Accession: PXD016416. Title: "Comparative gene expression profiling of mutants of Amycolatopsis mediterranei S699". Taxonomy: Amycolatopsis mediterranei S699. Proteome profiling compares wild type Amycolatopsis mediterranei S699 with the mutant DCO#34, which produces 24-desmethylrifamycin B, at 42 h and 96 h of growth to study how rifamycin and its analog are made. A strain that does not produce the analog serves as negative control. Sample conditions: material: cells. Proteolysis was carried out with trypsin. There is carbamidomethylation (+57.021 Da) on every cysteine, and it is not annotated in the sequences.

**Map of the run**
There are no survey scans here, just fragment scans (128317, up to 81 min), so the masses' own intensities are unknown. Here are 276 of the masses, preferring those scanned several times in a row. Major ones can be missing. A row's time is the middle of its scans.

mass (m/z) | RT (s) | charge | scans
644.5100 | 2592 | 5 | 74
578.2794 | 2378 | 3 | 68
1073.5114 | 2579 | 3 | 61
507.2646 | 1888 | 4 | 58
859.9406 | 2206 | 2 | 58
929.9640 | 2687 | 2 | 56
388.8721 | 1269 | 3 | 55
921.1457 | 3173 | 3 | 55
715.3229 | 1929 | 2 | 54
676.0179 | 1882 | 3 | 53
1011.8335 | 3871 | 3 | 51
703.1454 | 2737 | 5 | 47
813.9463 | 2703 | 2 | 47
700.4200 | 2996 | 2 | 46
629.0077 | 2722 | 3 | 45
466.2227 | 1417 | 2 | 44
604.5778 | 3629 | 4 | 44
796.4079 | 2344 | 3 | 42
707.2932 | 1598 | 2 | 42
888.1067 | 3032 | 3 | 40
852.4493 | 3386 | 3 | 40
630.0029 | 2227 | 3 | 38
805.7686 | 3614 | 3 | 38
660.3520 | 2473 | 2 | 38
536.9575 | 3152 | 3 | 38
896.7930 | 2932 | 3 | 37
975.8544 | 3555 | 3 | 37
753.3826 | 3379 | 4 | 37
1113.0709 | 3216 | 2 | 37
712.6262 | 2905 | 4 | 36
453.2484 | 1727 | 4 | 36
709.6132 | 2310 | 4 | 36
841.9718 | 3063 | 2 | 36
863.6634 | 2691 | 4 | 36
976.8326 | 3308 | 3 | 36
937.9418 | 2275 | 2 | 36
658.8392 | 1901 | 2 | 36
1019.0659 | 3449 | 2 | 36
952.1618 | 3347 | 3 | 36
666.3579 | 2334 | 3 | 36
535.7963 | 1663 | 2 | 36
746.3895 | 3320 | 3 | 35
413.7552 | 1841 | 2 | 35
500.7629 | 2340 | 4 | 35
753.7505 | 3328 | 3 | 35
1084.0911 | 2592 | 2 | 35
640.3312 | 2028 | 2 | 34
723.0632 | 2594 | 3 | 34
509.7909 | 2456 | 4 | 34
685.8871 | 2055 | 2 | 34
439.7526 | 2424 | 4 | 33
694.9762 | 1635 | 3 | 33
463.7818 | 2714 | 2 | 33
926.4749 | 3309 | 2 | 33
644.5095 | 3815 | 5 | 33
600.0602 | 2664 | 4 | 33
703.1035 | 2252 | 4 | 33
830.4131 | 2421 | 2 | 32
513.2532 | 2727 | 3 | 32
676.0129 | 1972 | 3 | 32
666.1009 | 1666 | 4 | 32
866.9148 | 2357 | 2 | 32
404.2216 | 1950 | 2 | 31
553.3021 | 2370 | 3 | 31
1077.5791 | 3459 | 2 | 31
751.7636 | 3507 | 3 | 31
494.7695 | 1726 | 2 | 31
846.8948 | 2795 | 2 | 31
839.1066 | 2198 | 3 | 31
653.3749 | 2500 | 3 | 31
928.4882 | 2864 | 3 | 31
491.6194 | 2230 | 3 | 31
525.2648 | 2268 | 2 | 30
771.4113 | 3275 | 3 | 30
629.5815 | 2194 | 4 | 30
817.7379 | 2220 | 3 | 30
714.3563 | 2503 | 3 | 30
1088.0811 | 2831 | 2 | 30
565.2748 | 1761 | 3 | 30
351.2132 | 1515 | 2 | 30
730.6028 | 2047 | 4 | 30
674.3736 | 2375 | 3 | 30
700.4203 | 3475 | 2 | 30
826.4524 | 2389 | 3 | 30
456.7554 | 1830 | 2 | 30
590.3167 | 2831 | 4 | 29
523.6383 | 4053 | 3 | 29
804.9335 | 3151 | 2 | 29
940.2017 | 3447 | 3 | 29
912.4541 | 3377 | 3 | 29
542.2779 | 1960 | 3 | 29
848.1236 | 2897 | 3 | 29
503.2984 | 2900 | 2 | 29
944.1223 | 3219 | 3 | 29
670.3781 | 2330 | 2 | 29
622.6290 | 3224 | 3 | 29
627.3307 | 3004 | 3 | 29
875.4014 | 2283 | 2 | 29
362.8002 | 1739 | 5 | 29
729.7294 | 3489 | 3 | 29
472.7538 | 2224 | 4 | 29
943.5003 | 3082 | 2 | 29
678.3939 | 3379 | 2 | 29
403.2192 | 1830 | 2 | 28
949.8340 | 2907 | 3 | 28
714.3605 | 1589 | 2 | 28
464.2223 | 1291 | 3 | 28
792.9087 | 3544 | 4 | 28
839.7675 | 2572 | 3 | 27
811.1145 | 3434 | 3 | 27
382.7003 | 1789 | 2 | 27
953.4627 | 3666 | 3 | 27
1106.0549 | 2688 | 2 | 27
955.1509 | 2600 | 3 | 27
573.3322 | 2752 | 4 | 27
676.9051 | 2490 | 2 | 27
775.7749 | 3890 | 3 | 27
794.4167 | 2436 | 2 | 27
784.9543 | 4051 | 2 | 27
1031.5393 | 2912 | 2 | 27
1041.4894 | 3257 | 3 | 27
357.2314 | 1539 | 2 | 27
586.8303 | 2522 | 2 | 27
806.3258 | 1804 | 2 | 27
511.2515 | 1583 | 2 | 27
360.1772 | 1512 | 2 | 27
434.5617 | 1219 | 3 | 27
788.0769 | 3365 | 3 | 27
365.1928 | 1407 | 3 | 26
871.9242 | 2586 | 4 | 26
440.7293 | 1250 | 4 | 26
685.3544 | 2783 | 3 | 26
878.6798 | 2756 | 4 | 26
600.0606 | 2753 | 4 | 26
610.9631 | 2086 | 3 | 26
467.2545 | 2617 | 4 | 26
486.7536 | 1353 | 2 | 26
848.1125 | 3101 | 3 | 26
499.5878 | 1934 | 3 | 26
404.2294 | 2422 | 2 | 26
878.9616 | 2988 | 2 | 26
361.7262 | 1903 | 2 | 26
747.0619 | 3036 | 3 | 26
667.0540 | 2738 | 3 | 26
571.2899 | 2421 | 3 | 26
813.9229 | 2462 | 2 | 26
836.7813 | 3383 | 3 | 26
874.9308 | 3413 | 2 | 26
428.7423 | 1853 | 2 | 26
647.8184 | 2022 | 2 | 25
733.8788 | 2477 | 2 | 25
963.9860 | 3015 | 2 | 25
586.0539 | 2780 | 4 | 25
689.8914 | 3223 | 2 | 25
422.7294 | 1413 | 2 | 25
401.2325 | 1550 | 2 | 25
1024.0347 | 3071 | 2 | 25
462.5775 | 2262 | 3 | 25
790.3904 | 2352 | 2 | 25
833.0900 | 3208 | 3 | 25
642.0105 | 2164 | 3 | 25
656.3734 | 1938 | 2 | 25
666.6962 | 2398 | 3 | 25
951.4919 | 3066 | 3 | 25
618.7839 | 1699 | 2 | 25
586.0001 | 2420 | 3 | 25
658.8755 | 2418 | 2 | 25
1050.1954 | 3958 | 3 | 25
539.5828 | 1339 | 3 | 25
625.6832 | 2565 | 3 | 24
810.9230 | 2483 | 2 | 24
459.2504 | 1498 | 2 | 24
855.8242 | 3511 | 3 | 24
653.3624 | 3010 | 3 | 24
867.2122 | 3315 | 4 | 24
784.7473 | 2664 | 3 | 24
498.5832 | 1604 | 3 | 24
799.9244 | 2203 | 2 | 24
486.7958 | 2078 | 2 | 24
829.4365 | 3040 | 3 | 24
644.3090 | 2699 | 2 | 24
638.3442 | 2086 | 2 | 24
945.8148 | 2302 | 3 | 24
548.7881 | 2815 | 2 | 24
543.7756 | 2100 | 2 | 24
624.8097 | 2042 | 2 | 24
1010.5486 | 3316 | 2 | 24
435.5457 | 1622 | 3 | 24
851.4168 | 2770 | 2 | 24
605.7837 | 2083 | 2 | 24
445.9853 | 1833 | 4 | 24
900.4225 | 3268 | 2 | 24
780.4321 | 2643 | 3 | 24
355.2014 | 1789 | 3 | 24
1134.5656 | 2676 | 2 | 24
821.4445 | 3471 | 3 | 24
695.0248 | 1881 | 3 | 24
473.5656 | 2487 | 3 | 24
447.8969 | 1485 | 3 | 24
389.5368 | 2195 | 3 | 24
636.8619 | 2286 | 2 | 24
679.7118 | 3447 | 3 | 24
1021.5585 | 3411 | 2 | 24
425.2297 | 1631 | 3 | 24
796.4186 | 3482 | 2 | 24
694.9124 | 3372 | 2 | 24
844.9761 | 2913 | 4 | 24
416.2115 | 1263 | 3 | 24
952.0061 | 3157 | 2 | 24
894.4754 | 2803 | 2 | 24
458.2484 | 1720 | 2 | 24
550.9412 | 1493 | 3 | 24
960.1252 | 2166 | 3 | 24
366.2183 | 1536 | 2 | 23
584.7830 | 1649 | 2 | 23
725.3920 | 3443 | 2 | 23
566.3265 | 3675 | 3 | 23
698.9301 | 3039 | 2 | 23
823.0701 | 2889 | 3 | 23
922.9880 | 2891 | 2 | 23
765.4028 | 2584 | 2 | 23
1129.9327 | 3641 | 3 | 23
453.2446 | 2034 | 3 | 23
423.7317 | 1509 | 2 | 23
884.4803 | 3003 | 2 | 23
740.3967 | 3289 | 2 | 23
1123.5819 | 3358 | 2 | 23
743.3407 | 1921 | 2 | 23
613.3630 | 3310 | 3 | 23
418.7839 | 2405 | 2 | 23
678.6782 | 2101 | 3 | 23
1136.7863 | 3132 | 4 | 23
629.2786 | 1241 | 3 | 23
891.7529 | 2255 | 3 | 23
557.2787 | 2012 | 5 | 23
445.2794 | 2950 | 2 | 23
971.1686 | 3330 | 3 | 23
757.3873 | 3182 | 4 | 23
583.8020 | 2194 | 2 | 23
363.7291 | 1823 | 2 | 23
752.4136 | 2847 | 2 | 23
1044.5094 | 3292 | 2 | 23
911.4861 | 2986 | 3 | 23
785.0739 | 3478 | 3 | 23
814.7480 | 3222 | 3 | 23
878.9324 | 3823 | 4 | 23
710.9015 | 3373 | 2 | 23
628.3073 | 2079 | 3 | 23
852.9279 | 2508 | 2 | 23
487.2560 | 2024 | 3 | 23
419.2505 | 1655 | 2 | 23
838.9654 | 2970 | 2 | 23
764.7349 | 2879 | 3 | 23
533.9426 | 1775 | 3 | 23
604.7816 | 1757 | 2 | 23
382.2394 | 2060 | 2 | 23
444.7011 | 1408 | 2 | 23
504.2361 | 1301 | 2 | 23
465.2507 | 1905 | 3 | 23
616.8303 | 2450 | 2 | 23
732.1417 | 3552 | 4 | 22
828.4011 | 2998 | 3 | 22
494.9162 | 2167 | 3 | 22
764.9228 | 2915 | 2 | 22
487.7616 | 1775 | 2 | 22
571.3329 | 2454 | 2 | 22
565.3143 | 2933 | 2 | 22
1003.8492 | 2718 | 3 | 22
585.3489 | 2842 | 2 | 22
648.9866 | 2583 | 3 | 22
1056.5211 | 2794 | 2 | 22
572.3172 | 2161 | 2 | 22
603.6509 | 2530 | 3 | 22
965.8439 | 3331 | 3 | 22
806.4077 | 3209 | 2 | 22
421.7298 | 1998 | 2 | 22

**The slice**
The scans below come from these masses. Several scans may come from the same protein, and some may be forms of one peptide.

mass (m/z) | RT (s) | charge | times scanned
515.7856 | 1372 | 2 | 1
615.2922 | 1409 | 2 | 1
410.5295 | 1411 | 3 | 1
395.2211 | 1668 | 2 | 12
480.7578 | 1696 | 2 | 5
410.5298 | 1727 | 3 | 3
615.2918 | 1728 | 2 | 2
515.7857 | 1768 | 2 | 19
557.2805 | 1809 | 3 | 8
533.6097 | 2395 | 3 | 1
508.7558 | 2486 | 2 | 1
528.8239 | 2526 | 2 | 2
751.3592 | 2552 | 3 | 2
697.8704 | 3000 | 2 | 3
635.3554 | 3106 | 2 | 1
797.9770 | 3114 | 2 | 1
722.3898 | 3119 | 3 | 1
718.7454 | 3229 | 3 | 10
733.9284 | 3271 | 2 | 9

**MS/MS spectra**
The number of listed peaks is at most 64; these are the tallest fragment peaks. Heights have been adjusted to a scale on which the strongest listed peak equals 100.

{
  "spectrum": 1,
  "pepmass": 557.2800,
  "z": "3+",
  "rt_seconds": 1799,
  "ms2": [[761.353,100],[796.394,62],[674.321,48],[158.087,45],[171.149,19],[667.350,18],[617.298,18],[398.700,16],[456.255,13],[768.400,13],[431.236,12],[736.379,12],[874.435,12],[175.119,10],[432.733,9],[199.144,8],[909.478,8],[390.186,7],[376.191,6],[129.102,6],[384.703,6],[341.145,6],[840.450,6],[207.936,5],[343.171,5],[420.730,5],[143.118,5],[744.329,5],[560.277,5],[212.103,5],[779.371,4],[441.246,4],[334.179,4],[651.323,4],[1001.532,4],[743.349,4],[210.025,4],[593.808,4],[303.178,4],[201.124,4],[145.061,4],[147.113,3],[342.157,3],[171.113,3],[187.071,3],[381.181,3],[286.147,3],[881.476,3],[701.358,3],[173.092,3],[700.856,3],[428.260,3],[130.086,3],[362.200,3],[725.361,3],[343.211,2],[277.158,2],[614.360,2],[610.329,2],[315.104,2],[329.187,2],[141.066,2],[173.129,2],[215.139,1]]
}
First choice: ADRLPNELSGGEQQR - secure, 99%
Annotation: 145.061 [internal SG]; 173.129 [internal LS-CO]; 175.119 [y1]; 187.071 [b2]; 201.124 [internal LS]; 212.103 [internal PN]; 277.158 [b5++]; 286.147 [y2-NH3]; 303.178 [y2]; 334.179 [b6++]; 341.145 [internal PNE]; 343.171 [b3]; 381.181 [y7++]; 390.186 [b7-NH3++]; 398.700 [b7++]; 428.260 [a4]; 431.236 [y3]; 456.255 [b4]; 560.277 [y4]; 617.298 [y5]; 667.350 [b6]; 674.321 [y6]; 743.349 [y7-H2O]; 744.329 [y7-NH3]; 761.353 [y7]; 768.400 [a7]; 779.371 [b7-NH3]; 796.394 [b7]; 874.435 [y8]; 881.476 [a8]; 909.478 [b8]

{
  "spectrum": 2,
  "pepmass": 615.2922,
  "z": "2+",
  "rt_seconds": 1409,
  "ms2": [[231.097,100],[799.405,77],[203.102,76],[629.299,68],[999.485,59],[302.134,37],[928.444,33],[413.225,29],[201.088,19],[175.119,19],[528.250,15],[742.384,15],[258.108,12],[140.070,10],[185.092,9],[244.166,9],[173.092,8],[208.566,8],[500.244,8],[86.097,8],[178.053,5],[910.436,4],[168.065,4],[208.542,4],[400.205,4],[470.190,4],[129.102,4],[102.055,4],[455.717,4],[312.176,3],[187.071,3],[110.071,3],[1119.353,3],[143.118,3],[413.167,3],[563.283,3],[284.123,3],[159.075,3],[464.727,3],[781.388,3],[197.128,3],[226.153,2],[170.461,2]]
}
First choice: TEAEGITDTHR - secure, 99%
Annotation: 86.097 [L/I immonium]; 102.055 [E immonium]; 110.071 [H immonium]; 159.075 [internal EG-CO]; 173.092 [internal EA-CO]; 175.119 [y1]; 187.071 [internal EG]; 201.088 [internal EA]; 203.102 [a2]; 231.097 [b2]; 258.108 [internal AEG]; 284.123 [b3-H2O]; 302.134 [b3]; 312.176 [y2]; 400.205 [y7++]; 413.167 [b4-H2O]; 413.225 [y3]; 455.717 [y8-H2O++]; 464.727 [y8++]; 470.190 [b5-H2O]; 500.244 [y9++]; 528.250 [y4]; 629.299 [y5]; 742.384 [y6]; 781.388 [y7-H2O]; 799.405 [y7]; 910.436 [y8-H2O]; 928.444 [y8]; 999.485 [y9]

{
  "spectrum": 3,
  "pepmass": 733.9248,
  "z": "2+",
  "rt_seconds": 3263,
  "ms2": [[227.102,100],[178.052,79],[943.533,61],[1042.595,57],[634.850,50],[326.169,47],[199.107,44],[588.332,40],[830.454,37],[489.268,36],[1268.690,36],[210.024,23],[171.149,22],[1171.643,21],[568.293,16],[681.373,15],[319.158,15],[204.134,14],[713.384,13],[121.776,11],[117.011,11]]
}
First choice: VVPEVLELVGLDGK - secure, 99%
Annotation: 171.149 [a2]; 204.134 [y2]; 319.158 [y3]; 326.169 [internal VPE]; 489.268 [y5]; 568.293 [internal PEVLE]; 588.332 [y6]; 634.850 [y12++]; 681.373 [internal PEVLEL]; 830.454 [y8]; 943.533 [y9]; 1042.595 [y10]; 1171.643 [y11]; 1268.690 [y12]

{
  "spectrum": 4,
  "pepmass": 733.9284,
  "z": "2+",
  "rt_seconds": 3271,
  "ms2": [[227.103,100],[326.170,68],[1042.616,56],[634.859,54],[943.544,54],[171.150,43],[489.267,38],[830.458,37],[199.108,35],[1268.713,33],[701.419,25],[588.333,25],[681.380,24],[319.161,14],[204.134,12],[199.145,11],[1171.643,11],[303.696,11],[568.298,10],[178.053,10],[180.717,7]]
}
The same precursor as scan 3 and at about the same time. Shared peaks include that scan's y5, y6, y8, y9, y10, y11, y12 and y12++.
First choice: VVPEVLELVGLDGK - secure, 99%
Annotation: 171.150 [a2]; 199.108 [internal PE-CO]; 199.145 [b2]; 204.134 [y2]; 227.103 [internal PE]; 319.161 [y3]; 326.170 [internal VPE]; 489.267 [y5]; 568.298 [internal PEVLE]; 588.333 [y6]; 634.859 [y12++]; 681.380 [internal PEVLEL]; 701.419 [y7]; 830.458 [y8]; 943.544 [y9]; 1042.616 [y10]; 1171.643 [y11]; 1268.713 [y12]

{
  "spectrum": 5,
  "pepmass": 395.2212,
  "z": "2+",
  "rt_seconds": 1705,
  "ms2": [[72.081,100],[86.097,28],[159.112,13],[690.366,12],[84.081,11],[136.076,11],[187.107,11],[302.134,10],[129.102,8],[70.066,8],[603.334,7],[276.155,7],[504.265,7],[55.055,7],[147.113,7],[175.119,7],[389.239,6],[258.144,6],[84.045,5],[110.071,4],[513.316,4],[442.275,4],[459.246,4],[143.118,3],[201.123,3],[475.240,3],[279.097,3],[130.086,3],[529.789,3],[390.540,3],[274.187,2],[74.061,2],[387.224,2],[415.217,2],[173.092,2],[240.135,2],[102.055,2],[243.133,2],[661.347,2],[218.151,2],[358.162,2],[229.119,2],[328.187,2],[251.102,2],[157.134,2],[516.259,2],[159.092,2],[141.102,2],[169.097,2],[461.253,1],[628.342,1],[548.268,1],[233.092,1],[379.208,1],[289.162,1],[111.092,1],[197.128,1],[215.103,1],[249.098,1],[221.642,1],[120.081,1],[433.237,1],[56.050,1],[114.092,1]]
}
First choice: VSVDIEK - secure, 99%
Annotation: 72.081 [V immonium]; 84.045 [E-H2O immonium]; 84.081 [K-NH3 immonium]; 86.097 [L/I immonium]; 102.055 [E immonium]; 129.102 [y1-H2O]; 130.086 [y1-NH3]; 147.113 [y1]; 159.112 [a2]; 169.097 [b2-H2O]; 187.107 [b2]; 201.123 [internal DI-CO]; 215.103 [internal VD]; 229.119 [internal DI]; 243.133 [internal IE]; 258.144 [y2-H2O]; 276.155 [y2]; 302.134 [internal SVD]; 328.187 [internal VDI]; 358.162 [internal DIE]; 389.239 [y3]; 415.217 [internal SVDI]; 504.265 [y4]; 603.334 [y5]; 690.366 [y6]

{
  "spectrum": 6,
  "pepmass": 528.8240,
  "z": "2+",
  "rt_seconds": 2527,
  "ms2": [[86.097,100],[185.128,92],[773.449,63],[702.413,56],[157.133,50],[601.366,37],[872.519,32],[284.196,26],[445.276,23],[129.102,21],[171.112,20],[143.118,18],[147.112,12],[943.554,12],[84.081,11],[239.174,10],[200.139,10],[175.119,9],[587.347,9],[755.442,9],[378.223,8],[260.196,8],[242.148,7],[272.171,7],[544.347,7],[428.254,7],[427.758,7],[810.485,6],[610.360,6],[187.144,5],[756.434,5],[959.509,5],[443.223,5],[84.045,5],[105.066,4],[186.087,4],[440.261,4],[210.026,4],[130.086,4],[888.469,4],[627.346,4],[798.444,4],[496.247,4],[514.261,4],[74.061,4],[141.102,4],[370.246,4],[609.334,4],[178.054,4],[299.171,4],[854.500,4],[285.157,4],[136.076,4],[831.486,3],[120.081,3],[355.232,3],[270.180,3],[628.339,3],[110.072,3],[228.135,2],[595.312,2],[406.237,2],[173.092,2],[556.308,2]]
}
First choice: not identified

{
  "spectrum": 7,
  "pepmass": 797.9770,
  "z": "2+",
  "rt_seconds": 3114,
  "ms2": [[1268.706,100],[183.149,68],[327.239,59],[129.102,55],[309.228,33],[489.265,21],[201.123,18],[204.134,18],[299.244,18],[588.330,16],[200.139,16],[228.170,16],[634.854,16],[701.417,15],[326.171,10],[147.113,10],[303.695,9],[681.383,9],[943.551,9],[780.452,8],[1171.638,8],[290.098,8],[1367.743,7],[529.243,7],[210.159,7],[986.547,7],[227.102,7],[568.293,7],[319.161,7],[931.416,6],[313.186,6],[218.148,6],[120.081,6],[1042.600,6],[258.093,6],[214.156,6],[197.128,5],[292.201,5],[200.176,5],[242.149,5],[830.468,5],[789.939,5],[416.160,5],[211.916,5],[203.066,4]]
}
Relative to scan 4, the neutral mass is about 128.10 Da heavier. Recurring here: scan 4's y6, y7, y8, y9, y10, y11, y12 and y12++. Shifted by that mass: scan 4's b2 to 327.239 (b3 here).
First choice: KVVPEVLELVGLDGK - secure, 99%
Annotation: 129.102 [y1-H2O]; 147.113 [y1]; 197.128 [internal VP]; 200.176 [a2]; 204.134 [y2]; 210.159 [b2-H2O]; 227.102 [internal PE]; 228.170 [b2]; 299.244 [a3]; 309.228 [b3-H2O]; 319.161 [y3]; 326.171 [internal VPE]; 327.239 [b3]; 489.265 [y5]; 568.293 [internal PEVLE]; 588.330 [y6]; 634.854 [y12++]; 681.383 [internal PEVLEL]; 701.417 [y7]; 830.468 [y8]; 943.551 [y9]; 1042.600 [y10]; 1171.638 [y11]; 1268.706 [y12]

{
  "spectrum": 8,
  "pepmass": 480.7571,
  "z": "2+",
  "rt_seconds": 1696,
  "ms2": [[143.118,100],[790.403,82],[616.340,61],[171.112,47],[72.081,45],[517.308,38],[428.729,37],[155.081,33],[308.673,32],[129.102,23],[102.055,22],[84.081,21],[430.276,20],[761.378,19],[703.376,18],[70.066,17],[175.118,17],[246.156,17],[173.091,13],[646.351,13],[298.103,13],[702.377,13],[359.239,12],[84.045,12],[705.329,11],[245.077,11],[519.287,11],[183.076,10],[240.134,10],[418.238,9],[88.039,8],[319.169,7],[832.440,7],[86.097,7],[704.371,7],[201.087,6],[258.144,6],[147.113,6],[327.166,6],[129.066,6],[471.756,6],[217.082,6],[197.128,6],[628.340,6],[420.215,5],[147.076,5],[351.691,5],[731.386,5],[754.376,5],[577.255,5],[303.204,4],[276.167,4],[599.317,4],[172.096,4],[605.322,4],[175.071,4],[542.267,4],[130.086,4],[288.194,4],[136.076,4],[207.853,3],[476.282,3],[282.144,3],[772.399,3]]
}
First choice: AVSSPTVSGR - secure, 99%
Annotation: 70.066 [P immonium]; 72.081 [V immonium]; 143.118 [a2]; 147.076 [internal SS-CO]; 171.112 [b2]; 175.071 [internal SS]; 175.118 [y1]; 240.134 [b3-H2O]; 258.144 [b3]; 308.673 [y6++]; 319.169 [y3]; 327.166 [b4-H2O]; 418.238 [y4]; 471.756 [parent-H2O++]; 519.287 [y5]; 599.317 [y6-NH3]; 616.340 [y6]; 703.376 [y7]; 772.399 [y8-H2O]; 790.403 [y8]

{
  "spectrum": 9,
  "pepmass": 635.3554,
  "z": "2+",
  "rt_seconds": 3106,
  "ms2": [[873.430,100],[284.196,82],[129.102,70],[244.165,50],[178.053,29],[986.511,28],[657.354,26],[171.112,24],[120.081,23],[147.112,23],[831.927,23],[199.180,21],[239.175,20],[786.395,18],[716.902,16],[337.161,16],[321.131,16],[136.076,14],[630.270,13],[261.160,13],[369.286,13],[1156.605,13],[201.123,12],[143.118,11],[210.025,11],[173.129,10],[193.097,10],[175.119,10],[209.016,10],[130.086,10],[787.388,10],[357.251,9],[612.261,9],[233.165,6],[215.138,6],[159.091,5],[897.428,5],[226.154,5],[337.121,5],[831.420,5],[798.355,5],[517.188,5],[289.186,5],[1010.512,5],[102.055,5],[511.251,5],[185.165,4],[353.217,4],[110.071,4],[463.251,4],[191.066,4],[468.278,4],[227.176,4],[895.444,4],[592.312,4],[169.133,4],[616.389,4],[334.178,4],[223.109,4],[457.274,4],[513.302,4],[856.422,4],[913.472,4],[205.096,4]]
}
First choice: LGLLSEGDQLPK - secure, 99%
Annotation: 102.055 [E immonium]; 129.102 [y1-H2O]; 130.086 [y1-NH3]; 143.118 [a2]; 147.112 [y1]; 171.112 [b2]; 173.129 [internal LS-CO]; 199.180 [internal LL-CO]; 201.123 [internal LS]; 226.154 [y2-H2O]; 227.176 [internal LL]; 244.165 [y2]; 284.196 [b3]; 357.251 [y3]; 468.278 [y4-NH3]; 657.354 [y6]; 786.395 [y7]; 873.430 [y8]; 895.444 [b9-H2O]; 986.511 [y9]
Likely interfering peptide: FLLVATDGGYSK (2+), giving 261.160 [b2]; 511.251 [y5]; 798.355 [y8]; 897.428 [y9]; 1010.512 [y10]

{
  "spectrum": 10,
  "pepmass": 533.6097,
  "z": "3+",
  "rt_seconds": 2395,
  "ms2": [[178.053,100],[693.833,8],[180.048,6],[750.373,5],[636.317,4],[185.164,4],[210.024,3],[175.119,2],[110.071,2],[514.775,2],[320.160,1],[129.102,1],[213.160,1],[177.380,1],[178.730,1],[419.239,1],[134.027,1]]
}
First choice: VLDNEPDRDSVLAR - probable, 90%
Annotation: 175.119 [y1]; 185.164 [a2]; 213.160 [b2]; 514.775 [y9++]; 636.317 [y11++]; 693.833 [y12++]; 750.373 [y13++]

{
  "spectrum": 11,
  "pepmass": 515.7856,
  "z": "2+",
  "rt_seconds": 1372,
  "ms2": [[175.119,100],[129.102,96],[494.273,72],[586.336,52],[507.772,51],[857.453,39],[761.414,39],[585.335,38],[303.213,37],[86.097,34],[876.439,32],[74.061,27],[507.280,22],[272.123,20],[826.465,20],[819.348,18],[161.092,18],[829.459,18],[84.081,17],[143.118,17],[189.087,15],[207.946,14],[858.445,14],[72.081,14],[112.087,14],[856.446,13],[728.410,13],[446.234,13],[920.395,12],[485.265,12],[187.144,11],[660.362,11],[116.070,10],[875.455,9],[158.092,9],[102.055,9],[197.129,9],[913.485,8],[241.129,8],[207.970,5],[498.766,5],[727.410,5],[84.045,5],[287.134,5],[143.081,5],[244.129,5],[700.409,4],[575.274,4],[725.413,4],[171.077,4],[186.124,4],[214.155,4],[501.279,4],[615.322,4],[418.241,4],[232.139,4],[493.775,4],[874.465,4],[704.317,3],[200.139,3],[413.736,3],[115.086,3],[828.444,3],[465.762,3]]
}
First choice: TSTRPALER - probable, 90%
Annotation: 74.061 [a1]; 84.045 [E-H2O immonium]; 86.097 [L/I immonium]; 102.055 [E immonium]; 112.087 [R-NH3 immonium]; 158.092 [y1-NH3]; 161.092 [a2]; 171.077 [b2-H2O]; 175.119 [y1]; 189.087 [b2]; 272.123 [b3-H2O]; 287.134 [y2-NH3]; 418.241 [a4]; 446.234 [b4]; 585.335 [y5]; 727.410 [b7]; 856.446 [b8]

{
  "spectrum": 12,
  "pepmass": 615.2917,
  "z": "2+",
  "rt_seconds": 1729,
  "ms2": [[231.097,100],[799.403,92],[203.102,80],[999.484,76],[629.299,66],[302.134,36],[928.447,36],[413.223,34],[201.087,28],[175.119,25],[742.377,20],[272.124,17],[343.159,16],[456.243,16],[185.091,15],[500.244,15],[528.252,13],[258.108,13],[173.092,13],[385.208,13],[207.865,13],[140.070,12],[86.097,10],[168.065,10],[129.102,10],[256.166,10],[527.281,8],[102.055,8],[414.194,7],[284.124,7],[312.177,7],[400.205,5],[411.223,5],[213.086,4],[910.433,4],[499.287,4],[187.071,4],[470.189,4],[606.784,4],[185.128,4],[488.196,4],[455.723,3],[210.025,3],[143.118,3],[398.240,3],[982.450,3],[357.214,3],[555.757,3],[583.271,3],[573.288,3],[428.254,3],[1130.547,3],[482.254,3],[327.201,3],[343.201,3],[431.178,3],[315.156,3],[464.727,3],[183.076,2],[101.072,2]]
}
Same precursor as scan 2, but 5 min later. The peaks in common include that scan's y5, y6, y7, y7++, y8, y8++, y9 and y9++.
First choice: TEAEGITDTHR - secure, 99%
Annotation: 86.097 [L/I immonium]; 102.055 [E immonium]; 173.092 [internal EA-CO]; 175.119 [y1]; 183.076 [internal EA-H2O]; 187.071 [internal EG]; 201.087 [internal EA]; 203.102 [a2]; 213.086 [b2-H2O]; 231.097 [b2]; 258.108 [internal AEG]; 284.124 [b3-H2O]; 302.134 [b3]; 312.177 [y2]; 315.156 [y5++]; 400.205 [y7++]; 413.223 [y3]; 431.178 [b4]; 455.723 [y8-H2O++]; 464.727 [y8++]; 470.189 [b5-H2O]; 488.196 [b5]; 500.244 [y9++]; 528.252 [y4]; 555.757 [y10-H2O++]; 583.271 [b6-H2O]; 629.299 [y5]; 742.377 [y6]; 799.403 [y7]; 910.433 [y8-H2O]; 928.447 [y8]; 982.450 [y9-NH3]; 999.484 [y9]

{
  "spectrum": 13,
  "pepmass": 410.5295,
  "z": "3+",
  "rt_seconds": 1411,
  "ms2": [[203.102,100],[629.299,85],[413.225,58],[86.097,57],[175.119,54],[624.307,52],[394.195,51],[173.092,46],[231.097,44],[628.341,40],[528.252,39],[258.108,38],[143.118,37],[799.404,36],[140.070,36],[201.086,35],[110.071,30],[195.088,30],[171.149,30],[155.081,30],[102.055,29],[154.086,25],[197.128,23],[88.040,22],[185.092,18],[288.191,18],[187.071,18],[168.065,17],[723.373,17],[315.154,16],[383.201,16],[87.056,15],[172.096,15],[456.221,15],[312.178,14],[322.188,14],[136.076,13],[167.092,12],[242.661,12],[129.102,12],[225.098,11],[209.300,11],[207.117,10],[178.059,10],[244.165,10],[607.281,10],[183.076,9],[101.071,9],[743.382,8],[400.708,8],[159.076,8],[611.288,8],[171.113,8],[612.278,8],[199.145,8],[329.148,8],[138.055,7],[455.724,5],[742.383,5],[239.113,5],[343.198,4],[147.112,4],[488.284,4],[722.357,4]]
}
Same neutral mass as scan 12, in a different charge state, but 5 min earlier. Shared peaks include that scan's y1, y2, y3, y4, y5, y5++, y6 and y7.
First choice: TEAEGITDTHR - secure, 99%
Annotation: 86.097 [L/I immonium]; 88.040 [D immonium]; 102.055 [E immonium]; 110.071 [H immonium]; 143.118 [internal GI-CO]; 159.076 [internal EG-CO]; 171.113 [internal GI]; 173.092 [internal EA-CO]; 175.119 [y1]; 183.076 [internal EA-H2O]; 187.071 [internal EG]; 201.086 [internal EA]; 203.102 [a2]; 207.117 [y3++]; 231.097 [b2]; 239.113 [internal TH]; 258.108 [internal AEG]; 312.178 [y2]; 315.154 [y5++]; 413.225 [y3]; 455.724 [y8-H2O++]; 528.252 [y4]; 611.288 [y5-H2O]; 612.278 [y5-NH3]; 629.299 [y5]; 742.383 [y6]; 799.404 [y7]

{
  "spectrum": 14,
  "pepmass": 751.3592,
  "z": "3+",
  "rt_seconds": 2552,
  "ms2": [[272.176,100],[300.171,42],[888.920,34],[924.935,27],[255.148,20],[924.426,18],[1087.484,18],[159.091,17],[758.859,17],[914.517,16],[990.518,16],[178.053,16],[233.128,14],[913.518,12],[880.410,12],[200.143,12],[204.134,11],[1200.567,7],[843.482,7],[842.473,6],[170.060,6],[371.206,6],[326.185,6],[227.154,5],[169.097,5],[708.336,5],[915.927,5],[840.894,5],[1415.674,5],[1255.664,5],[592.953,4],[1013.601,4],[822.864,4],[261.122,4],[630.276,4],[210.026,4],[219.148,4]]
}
First choice: unknown

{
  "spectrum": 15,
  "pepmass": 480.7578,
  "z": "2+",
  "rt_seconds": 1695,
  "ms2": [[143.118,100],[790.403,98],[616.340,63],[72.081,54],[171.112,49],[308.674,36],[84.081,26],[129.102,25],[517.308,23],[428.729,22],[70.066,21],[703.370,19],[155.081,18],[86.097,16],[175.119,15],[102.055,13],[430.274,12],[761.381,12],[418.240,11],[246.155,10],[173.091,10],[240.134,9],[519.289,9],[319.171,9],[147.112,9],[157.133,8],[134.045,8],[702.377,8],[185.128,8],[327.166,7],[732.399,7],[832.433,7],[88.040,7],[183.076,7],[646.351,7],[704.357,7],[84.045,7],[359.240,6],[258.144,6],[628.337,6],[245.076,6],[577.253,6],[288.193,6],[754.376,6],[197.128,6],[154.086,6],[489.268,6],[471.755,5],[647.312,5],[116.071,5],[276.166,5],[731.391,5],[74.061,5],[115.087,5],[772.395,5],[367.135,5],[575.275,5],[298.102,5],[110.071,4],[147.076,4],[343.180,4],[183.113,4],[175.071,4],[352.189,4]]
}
Same precursor as scan 8 and at about the same time. Recurring here: scan 8's y1, y3, y4, y5, y6, y6++, y7 and y8.
First choice: AVSSPTVSGR - secure, 99%
Annotation: 70.066 [P immonium]; 72.081 [V immonium]; 74.061 [T immonium]; 143.118 [a2]; 147.076 [internal SS-CO]; 171.112 [b2]; 175.071 [internal SS]; 175.119 [y1]; 240.134 [b3-H2O]; 258.144 [b3]; 308.674 [y6++]; 319.171 [y3]; 327.166 [b4-H2O]; 343.180 [y7-H2O++]; 352.189 [y7++]; 418.240 [y4]; 471.755 [parent-H2O++]; 519.289 [y5]; 616.340 [y6]; 703.370 [y7]; 772.395 [y8-H2O]; 790.403 [y8]

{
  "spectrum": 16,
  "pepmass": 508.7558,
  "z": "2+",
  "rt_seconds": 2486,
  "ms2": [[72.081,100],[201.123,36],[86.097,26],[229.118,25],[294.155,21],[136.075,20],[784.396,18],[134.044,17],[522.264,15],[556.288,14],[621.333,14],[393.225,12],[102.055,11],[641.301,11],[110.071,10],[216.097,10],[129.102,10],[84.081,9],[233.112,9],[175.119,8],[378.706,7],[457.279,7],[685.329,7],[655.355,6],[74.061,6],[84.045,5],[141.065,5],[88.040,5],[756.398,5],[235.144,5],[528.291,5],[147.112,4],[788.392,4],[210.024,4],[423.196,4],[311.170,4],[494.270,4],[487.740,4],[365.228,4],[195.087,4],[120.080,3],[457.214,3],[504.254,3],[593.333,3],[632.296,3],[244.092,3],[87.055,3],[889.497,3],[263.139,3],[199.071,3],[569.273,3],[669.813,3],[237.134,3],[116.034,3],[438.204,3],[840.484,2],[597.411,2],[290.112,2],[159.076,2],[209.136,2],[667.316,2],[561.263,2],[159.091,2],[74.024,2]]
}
First choice: VEVGHVYVD - secure, 99%
Annotation: 72.081 [V immonium]; 84.045 [E-H2O immonium]; 88.040 [D immonium]; 102.055 [E immonium]; 110.071 [H immonium]; 116.034 [y1-H2O]; 134.044 [y1]; 136.075 [Y immonium]; 195.087 [internal GH]; 201.123 [a2]; 229.118 [b2]; 233.112 [y2]; 235.144 [internal VY-CO]; 237.134 [internal HV]; 263.139 [internal VY]; 294.155 [internal VGH]; 311.170 [b6++]; 393.225 [internal VGHV]; 423.196 [internal EVGH]; 457.214 [internal GHVY]; 494.270 [a5]; 504.254 [b5-H2O]; 522.264 [b5]; 621.333 [b6]; 632.296 [y5]; 756.398 [a7]; 784.396 [b7]; 788.392 [y7]

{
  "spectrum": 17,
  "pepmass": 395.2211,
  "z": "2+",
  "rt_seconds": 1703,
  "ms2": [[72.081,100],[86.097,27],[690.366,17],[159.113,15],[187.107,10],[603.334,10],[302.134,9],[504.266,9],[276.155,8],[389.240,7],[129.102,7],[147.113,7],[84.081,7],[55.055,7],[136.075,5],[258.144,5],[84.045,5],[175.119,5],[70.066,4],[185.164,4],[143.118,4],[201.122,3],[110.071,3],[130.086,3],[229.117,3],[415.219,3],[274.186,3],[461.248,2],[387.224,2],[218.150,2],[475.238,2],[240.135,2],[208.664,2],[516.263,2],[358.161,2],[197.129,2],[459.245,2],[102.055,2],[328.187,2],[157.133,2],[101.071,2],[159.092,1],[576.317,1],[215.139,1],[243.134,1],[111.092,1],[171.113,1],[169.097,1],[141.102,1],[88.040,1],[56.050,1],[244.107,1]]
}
Same precursor as scan 5 and at about the same time. The peaks in common include that scan's b2, y1, y2, y3, y4, y5 and y6.
First choice: VSVDIEK - secure, 99%
Annotation: 72.081 [V immonium]; 84.045 [E-H2O immonium]; 84.081 [K-NH3 immonium]; 86.097 [L/I immonium]; 88.040 [D immonium]; 102.055 [E immonium]; 129.102 [y1-H2O]; 130.086 [y1-NH3]; 147.113 [y1]; 159.113 [a2]; 169.097 [b2-H2O]; 187.107 [b2]; 201.122 [internal DI-CO]; 215.139 [internal IE-CO]; 229.117 [internal DI]; 243.134 [internal IE]; 258.144 [y2-H2O]; 276.155 [y2]; 302.134 [internal SVD]; 328.187 [internal VDI]; 358.161 [internal DIE]; 389.240 [y3]; 415.219 [internal SVDI]; 504.266 [y4]; 603.334 [y5]; 690.366 [y6]

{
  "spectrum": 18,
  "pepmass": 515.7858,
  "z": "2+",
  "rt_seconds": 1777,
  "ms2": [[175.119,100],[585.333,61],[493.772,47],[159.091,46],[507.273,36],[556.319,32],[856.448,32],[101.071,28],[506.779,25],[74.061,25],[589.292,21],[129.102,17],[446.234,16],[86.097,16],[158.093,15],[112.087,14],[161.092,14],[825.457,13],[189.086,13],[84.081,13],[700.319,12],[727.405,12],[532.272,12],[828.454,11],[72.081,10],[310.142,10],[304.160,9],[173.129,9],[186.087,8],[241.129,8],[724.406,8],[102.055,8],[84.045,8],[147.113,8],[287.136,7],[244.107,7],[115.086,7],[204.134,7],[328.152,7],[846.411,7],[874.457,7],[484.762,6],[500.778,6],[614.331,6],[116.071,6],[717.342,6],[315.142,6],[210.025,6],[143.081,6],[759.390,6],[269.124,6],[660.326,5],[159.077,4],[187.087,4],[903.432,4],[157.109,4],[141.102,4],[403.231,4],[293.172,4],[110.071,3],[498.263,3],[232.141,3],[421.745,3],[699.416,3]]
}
The same precursor as scan 11, but 7 min later. The peaks in common include that scan's b2, b4, b7, b8, y1 and y5.
First choice: TSTRPALER - secure, 99%
Annotation: 74.061 [a1]; 84.045 [E-H2O immonium]; 86.097 [L/I immonium]; 102.055 [E immonium]; 112.087 [R-NH3 immonium]; 157.109 [y1-H2O]; 158.093 [y1-NH3]; 161.092 [a2]; 175.119 [y1]; 189.086 [b2]; 287.136 [y2-NH3]; 293.172 [y5++]; 304.160 [y2]; 421.745 [y7++]; 446.234 [b4]; 506.779 [parent-H2O++]; 507.273 [parent-NH3++]; 585.333 [y5]; 699.416 [a7]; 724.406 [y6-NH3]; 727.405 [b7]; 825.457 [y7-NH3]; 828.454 [a8]; 856.448 [b8]

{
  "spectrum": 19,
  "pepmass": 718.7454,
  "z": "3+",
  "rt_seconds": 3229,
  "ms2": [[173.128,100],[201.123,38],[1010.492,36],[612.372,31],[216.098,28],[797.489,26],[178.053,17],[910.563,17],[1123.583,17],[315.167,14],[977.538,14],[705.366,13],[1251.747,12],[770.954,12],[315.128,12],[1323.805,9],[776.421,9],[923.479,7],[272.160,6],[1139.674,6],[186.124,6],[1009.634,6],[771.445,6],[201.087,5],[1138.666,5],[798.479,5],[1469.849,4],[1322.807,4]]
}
First choice: TVAENVAFALEVIGKPGPTIK - secure, 99%
Annotation: 173.128 [a2]; 186.124 [internal GK]; 201.087 [internal AE]; 201.123 [b2]; 272.160 [b3]; 315.128 [internal AEN]; 612.372 [y6]; 770.954 [y15++]; 797.489 [y8]; 910.563 [y9]; 977.538 [y19++]; 1009.634 [y10]; 1138.666 [y11]; 1139.674 [y11 isotope]; 1251.747 [y12]; 1322.807 [y13]; 1469.849 [y14]

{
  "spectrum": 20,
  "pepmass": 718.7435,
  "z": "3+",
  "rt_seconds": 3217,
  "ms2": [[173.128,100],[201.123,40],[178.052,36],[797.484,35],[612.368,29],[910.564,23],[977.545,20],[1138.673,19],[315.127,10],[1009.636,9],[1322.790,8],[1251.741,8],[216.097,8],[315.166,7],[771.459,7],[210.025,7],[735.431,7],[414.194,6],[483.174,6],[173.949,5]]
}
The same precursor as scan 19 and at about the same time. Recurring here: that scan's y6, y8, y9, y10, y11, y12, y13 and y19++.
First choice: TVAENVAFALEVIGKPGPTIK - probable, 90%
Annotation: 173.128 [a2]; 201.123 [b2]; 315.127 [internal AEN]; 414.194 [internal VAEN]; 612.368 [y6]; 735.431 [y14++]; 797.484 [y8]; 910.564 [y9]; 977.545 [y19++]; 1009.636 [y10]; 1138.673 [y11]; 1251.741 [y12]; 1322.790 [y13]

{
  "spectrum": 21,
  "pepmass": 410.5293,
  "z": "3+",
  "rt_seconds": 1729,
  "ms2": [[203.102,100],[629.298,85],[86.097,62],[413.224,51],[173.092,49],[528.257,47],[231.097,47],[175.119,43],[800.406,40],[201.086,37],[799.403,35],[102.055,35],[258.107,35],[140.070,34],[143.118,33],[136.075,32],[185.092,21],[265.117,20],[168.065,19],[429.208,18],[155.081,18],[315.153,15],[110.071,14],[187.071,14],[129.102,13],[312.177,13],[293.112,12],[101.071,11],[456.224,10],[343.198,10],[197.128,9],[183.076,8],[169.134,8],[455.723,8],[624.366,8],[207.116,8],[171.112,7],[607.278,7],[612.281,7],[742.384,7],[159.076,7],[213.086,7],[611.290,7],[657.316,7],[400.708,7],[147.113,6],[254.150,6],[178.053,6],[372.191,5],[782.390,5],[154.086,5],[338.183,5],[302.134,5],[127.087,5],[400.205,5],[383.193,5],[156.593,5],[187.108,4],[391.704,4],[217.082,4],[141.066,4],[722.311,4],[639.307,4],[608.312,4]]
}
The same precursor as scan 13, but 5 min later. Shared peaks include that scan's y1, y2, y3, y3++, y5, y5++, y6 and y7.
First choice: TEAEGITDTHR - secure, 99%
Annotation: 86.097 [L/I immonium]; 102.055 [E immonium]; 110.071 [H immonium]; 143.118 [internal GI-CO]; 156.593 [y2++]; 159.076 [internal EG-CO]; 171.112 [internal GI]; 173.092 [internal EA-CO]; 175.119 [y1]; 183.076 [internal EA-H2O]; 187.071 [internal EG]; 201.086 [internal EA]; 203.102 [a2]; 207.116 [y3++]; 213.086 [b2-H2O]; 217.082 [internal TD]; 231.097 [b2]; 258.107 [internal AEG]; 302.134 [b3]; 312.177 [y2]; 315.153 [y5++]; 400.205 [y7++]; 413.224 [y3]; 455.723 [y8-H2O++]; 611.290 [y5-H2O]; 629.298 [y5]; 742.384 [y6]; 799.403 [y7]

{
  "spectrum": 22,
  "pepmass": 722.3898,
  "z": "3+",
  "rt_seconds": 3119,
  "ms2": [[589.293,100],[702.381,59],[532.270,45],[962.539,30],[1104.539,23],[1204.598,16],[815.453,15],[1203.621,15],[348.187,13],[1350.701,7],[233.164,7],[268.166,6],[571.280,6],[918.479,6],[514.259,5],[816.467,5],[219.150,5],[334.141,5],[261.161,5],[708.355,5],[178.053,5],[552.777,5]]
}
First choice: VSVDIEKGEFVFLIGPSGSGK - probable, 90%
Annotation: 233.164 [internal FL-CO]; 261.161 [internal FL]; 268.166 [b3-H2O]; 334.141 [internal GEF]; 348.187 [y4]; 514.259 [y6-H2O]; 532.270 [y6]; 552.777 [b10++]; 571.280 [y7-H2O]; 589.293 [y7]; 702.381 [y8]; 815.453 [y9]; 962.539 [y10]; 1104.539 [b10]; 1203.621 [b11]; 1350.701 [b12]

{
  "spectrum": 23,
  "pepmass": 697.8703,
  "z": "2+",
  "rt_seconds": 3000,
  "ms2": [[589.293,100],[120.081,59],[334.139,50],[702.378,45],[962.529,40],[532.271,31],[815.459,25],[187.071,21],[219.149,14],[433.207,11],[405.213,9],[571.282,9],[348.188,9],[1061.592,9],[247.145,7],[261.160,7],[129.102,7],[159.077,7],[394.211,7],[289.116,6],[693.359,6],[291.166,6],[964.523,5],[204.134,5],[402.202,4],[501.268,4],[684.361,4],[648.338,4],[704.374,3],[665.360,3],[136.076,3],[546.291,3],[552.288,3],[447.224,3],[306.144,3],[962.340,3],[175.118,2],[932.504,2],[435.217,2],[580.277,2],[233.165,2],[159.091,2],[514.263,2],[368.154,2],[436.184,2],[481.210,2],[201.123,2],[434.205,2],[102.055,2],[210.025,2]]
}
Relative to scan 22, the neutral mass is about 770.42 Da lighter. Recurring here: scan 22's y4, y6, y7, y8, y9 and y10. Moved by the same mass: scan 22's b11 to 433.207 (b4 here), b12 to 580.277 (b5 here).
First choice: GEFVFLIGPSGSGK - secure, 99%
Annotation: 102.055 [E immonium]; 120.081 [F immonium]; 129.102 [y1-H2O]; 159.077 [a2]; 187.071 [b2]; 204.134 [y2]; 219.149 [internal FV-CO]; 233.165 [internal FL-CO]; 247.145 [internal FV]; 261.160 [internal FL]; 289.116 [internal SGSG]; 291.166 [y3]; 306.144 [a3]; 334.139 [b3]; 348.188 [y4]; 394.211 [internal FVF]; 405.213 [a4]; 433.207 [b4]; 435.217 [y5]; 514.263 [y6-H2O]; 532.271 [y6]; 571.282 [y7-H2O]; 580.277 [b5]; 589.293 [y7]; 665.360 [a6]; 684.361 [y8-H2O]; 693.359 [b6]; 702.378 [y8]; 815.459 [y9]; 962.529 [y10]; 1061.592 [y11]

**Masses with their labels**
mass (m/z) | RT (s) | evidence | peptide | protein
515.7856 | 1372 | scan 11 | TSTRPALER | ftsE
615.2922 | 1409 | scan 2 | TEAEGITDTHR | rnj
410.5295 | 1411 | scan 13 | TEAEGITDTHR | rnj
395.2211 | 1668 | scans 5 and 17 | VSVDIEK | ftsE
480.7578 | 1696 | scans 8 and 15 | AVSSPTVSGR | rnj
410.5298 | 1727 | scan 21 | TEAEGITDTHR | rnj
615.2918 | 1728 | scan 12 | TEAEGITDTHR | rnj
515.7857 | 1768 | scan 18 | TSTRPALER | ftsE
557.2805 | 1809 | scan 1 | ADRLPNELSGGEQQR | ftsE
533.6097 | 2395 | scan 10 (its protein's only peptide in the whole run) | VLDNEPDRDSVLAR | Penicillinase repressor (A0A9R0P2M3) (rests on one peptide)
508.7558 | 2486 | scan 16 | VEVGHVYVD | rnj
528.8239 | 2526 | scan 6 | unknown | -
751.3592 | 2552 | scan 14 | unknown | -
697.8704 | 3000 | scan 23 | GEFVFLIGPSGSGK | ftsE
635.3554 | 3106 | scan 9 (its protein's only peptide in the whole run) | LGLLSEGDQLPK | GntR family transcriptional regulator (A0A9R0P4I7) (rests on one peptide)
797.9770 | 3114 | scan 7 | KVVPEVLELVGLDGK | ftsE
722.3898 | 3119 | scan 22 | VSVDIEKGEFVFLIGPSGSGK | ftsE
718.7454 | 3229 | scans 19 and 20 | TVAENVAFALEVIGKPGPTIK | ftsE
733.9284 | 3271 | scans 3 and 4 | VVPEVLELVGLDGK | ftsE

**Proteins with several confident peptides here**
- Scans 1, 3, 4, 5, 7, 11, 17, 18, 19, 20, 22 and 23: 8 peptides of Cell division ATP-binding protein FtsE (ftsE, A0A9R0NSD5). These scans cover residues 13-42 and 96-146 of its 229 residues.
- Scans 2, 8, 12, 13, 15, 16 and 21: 3 peptides of Ribonuclease J (rnj, A0A9R0UBD9). These scans cover residues 427-435, 472-481 and 504-514 of its 544 residues.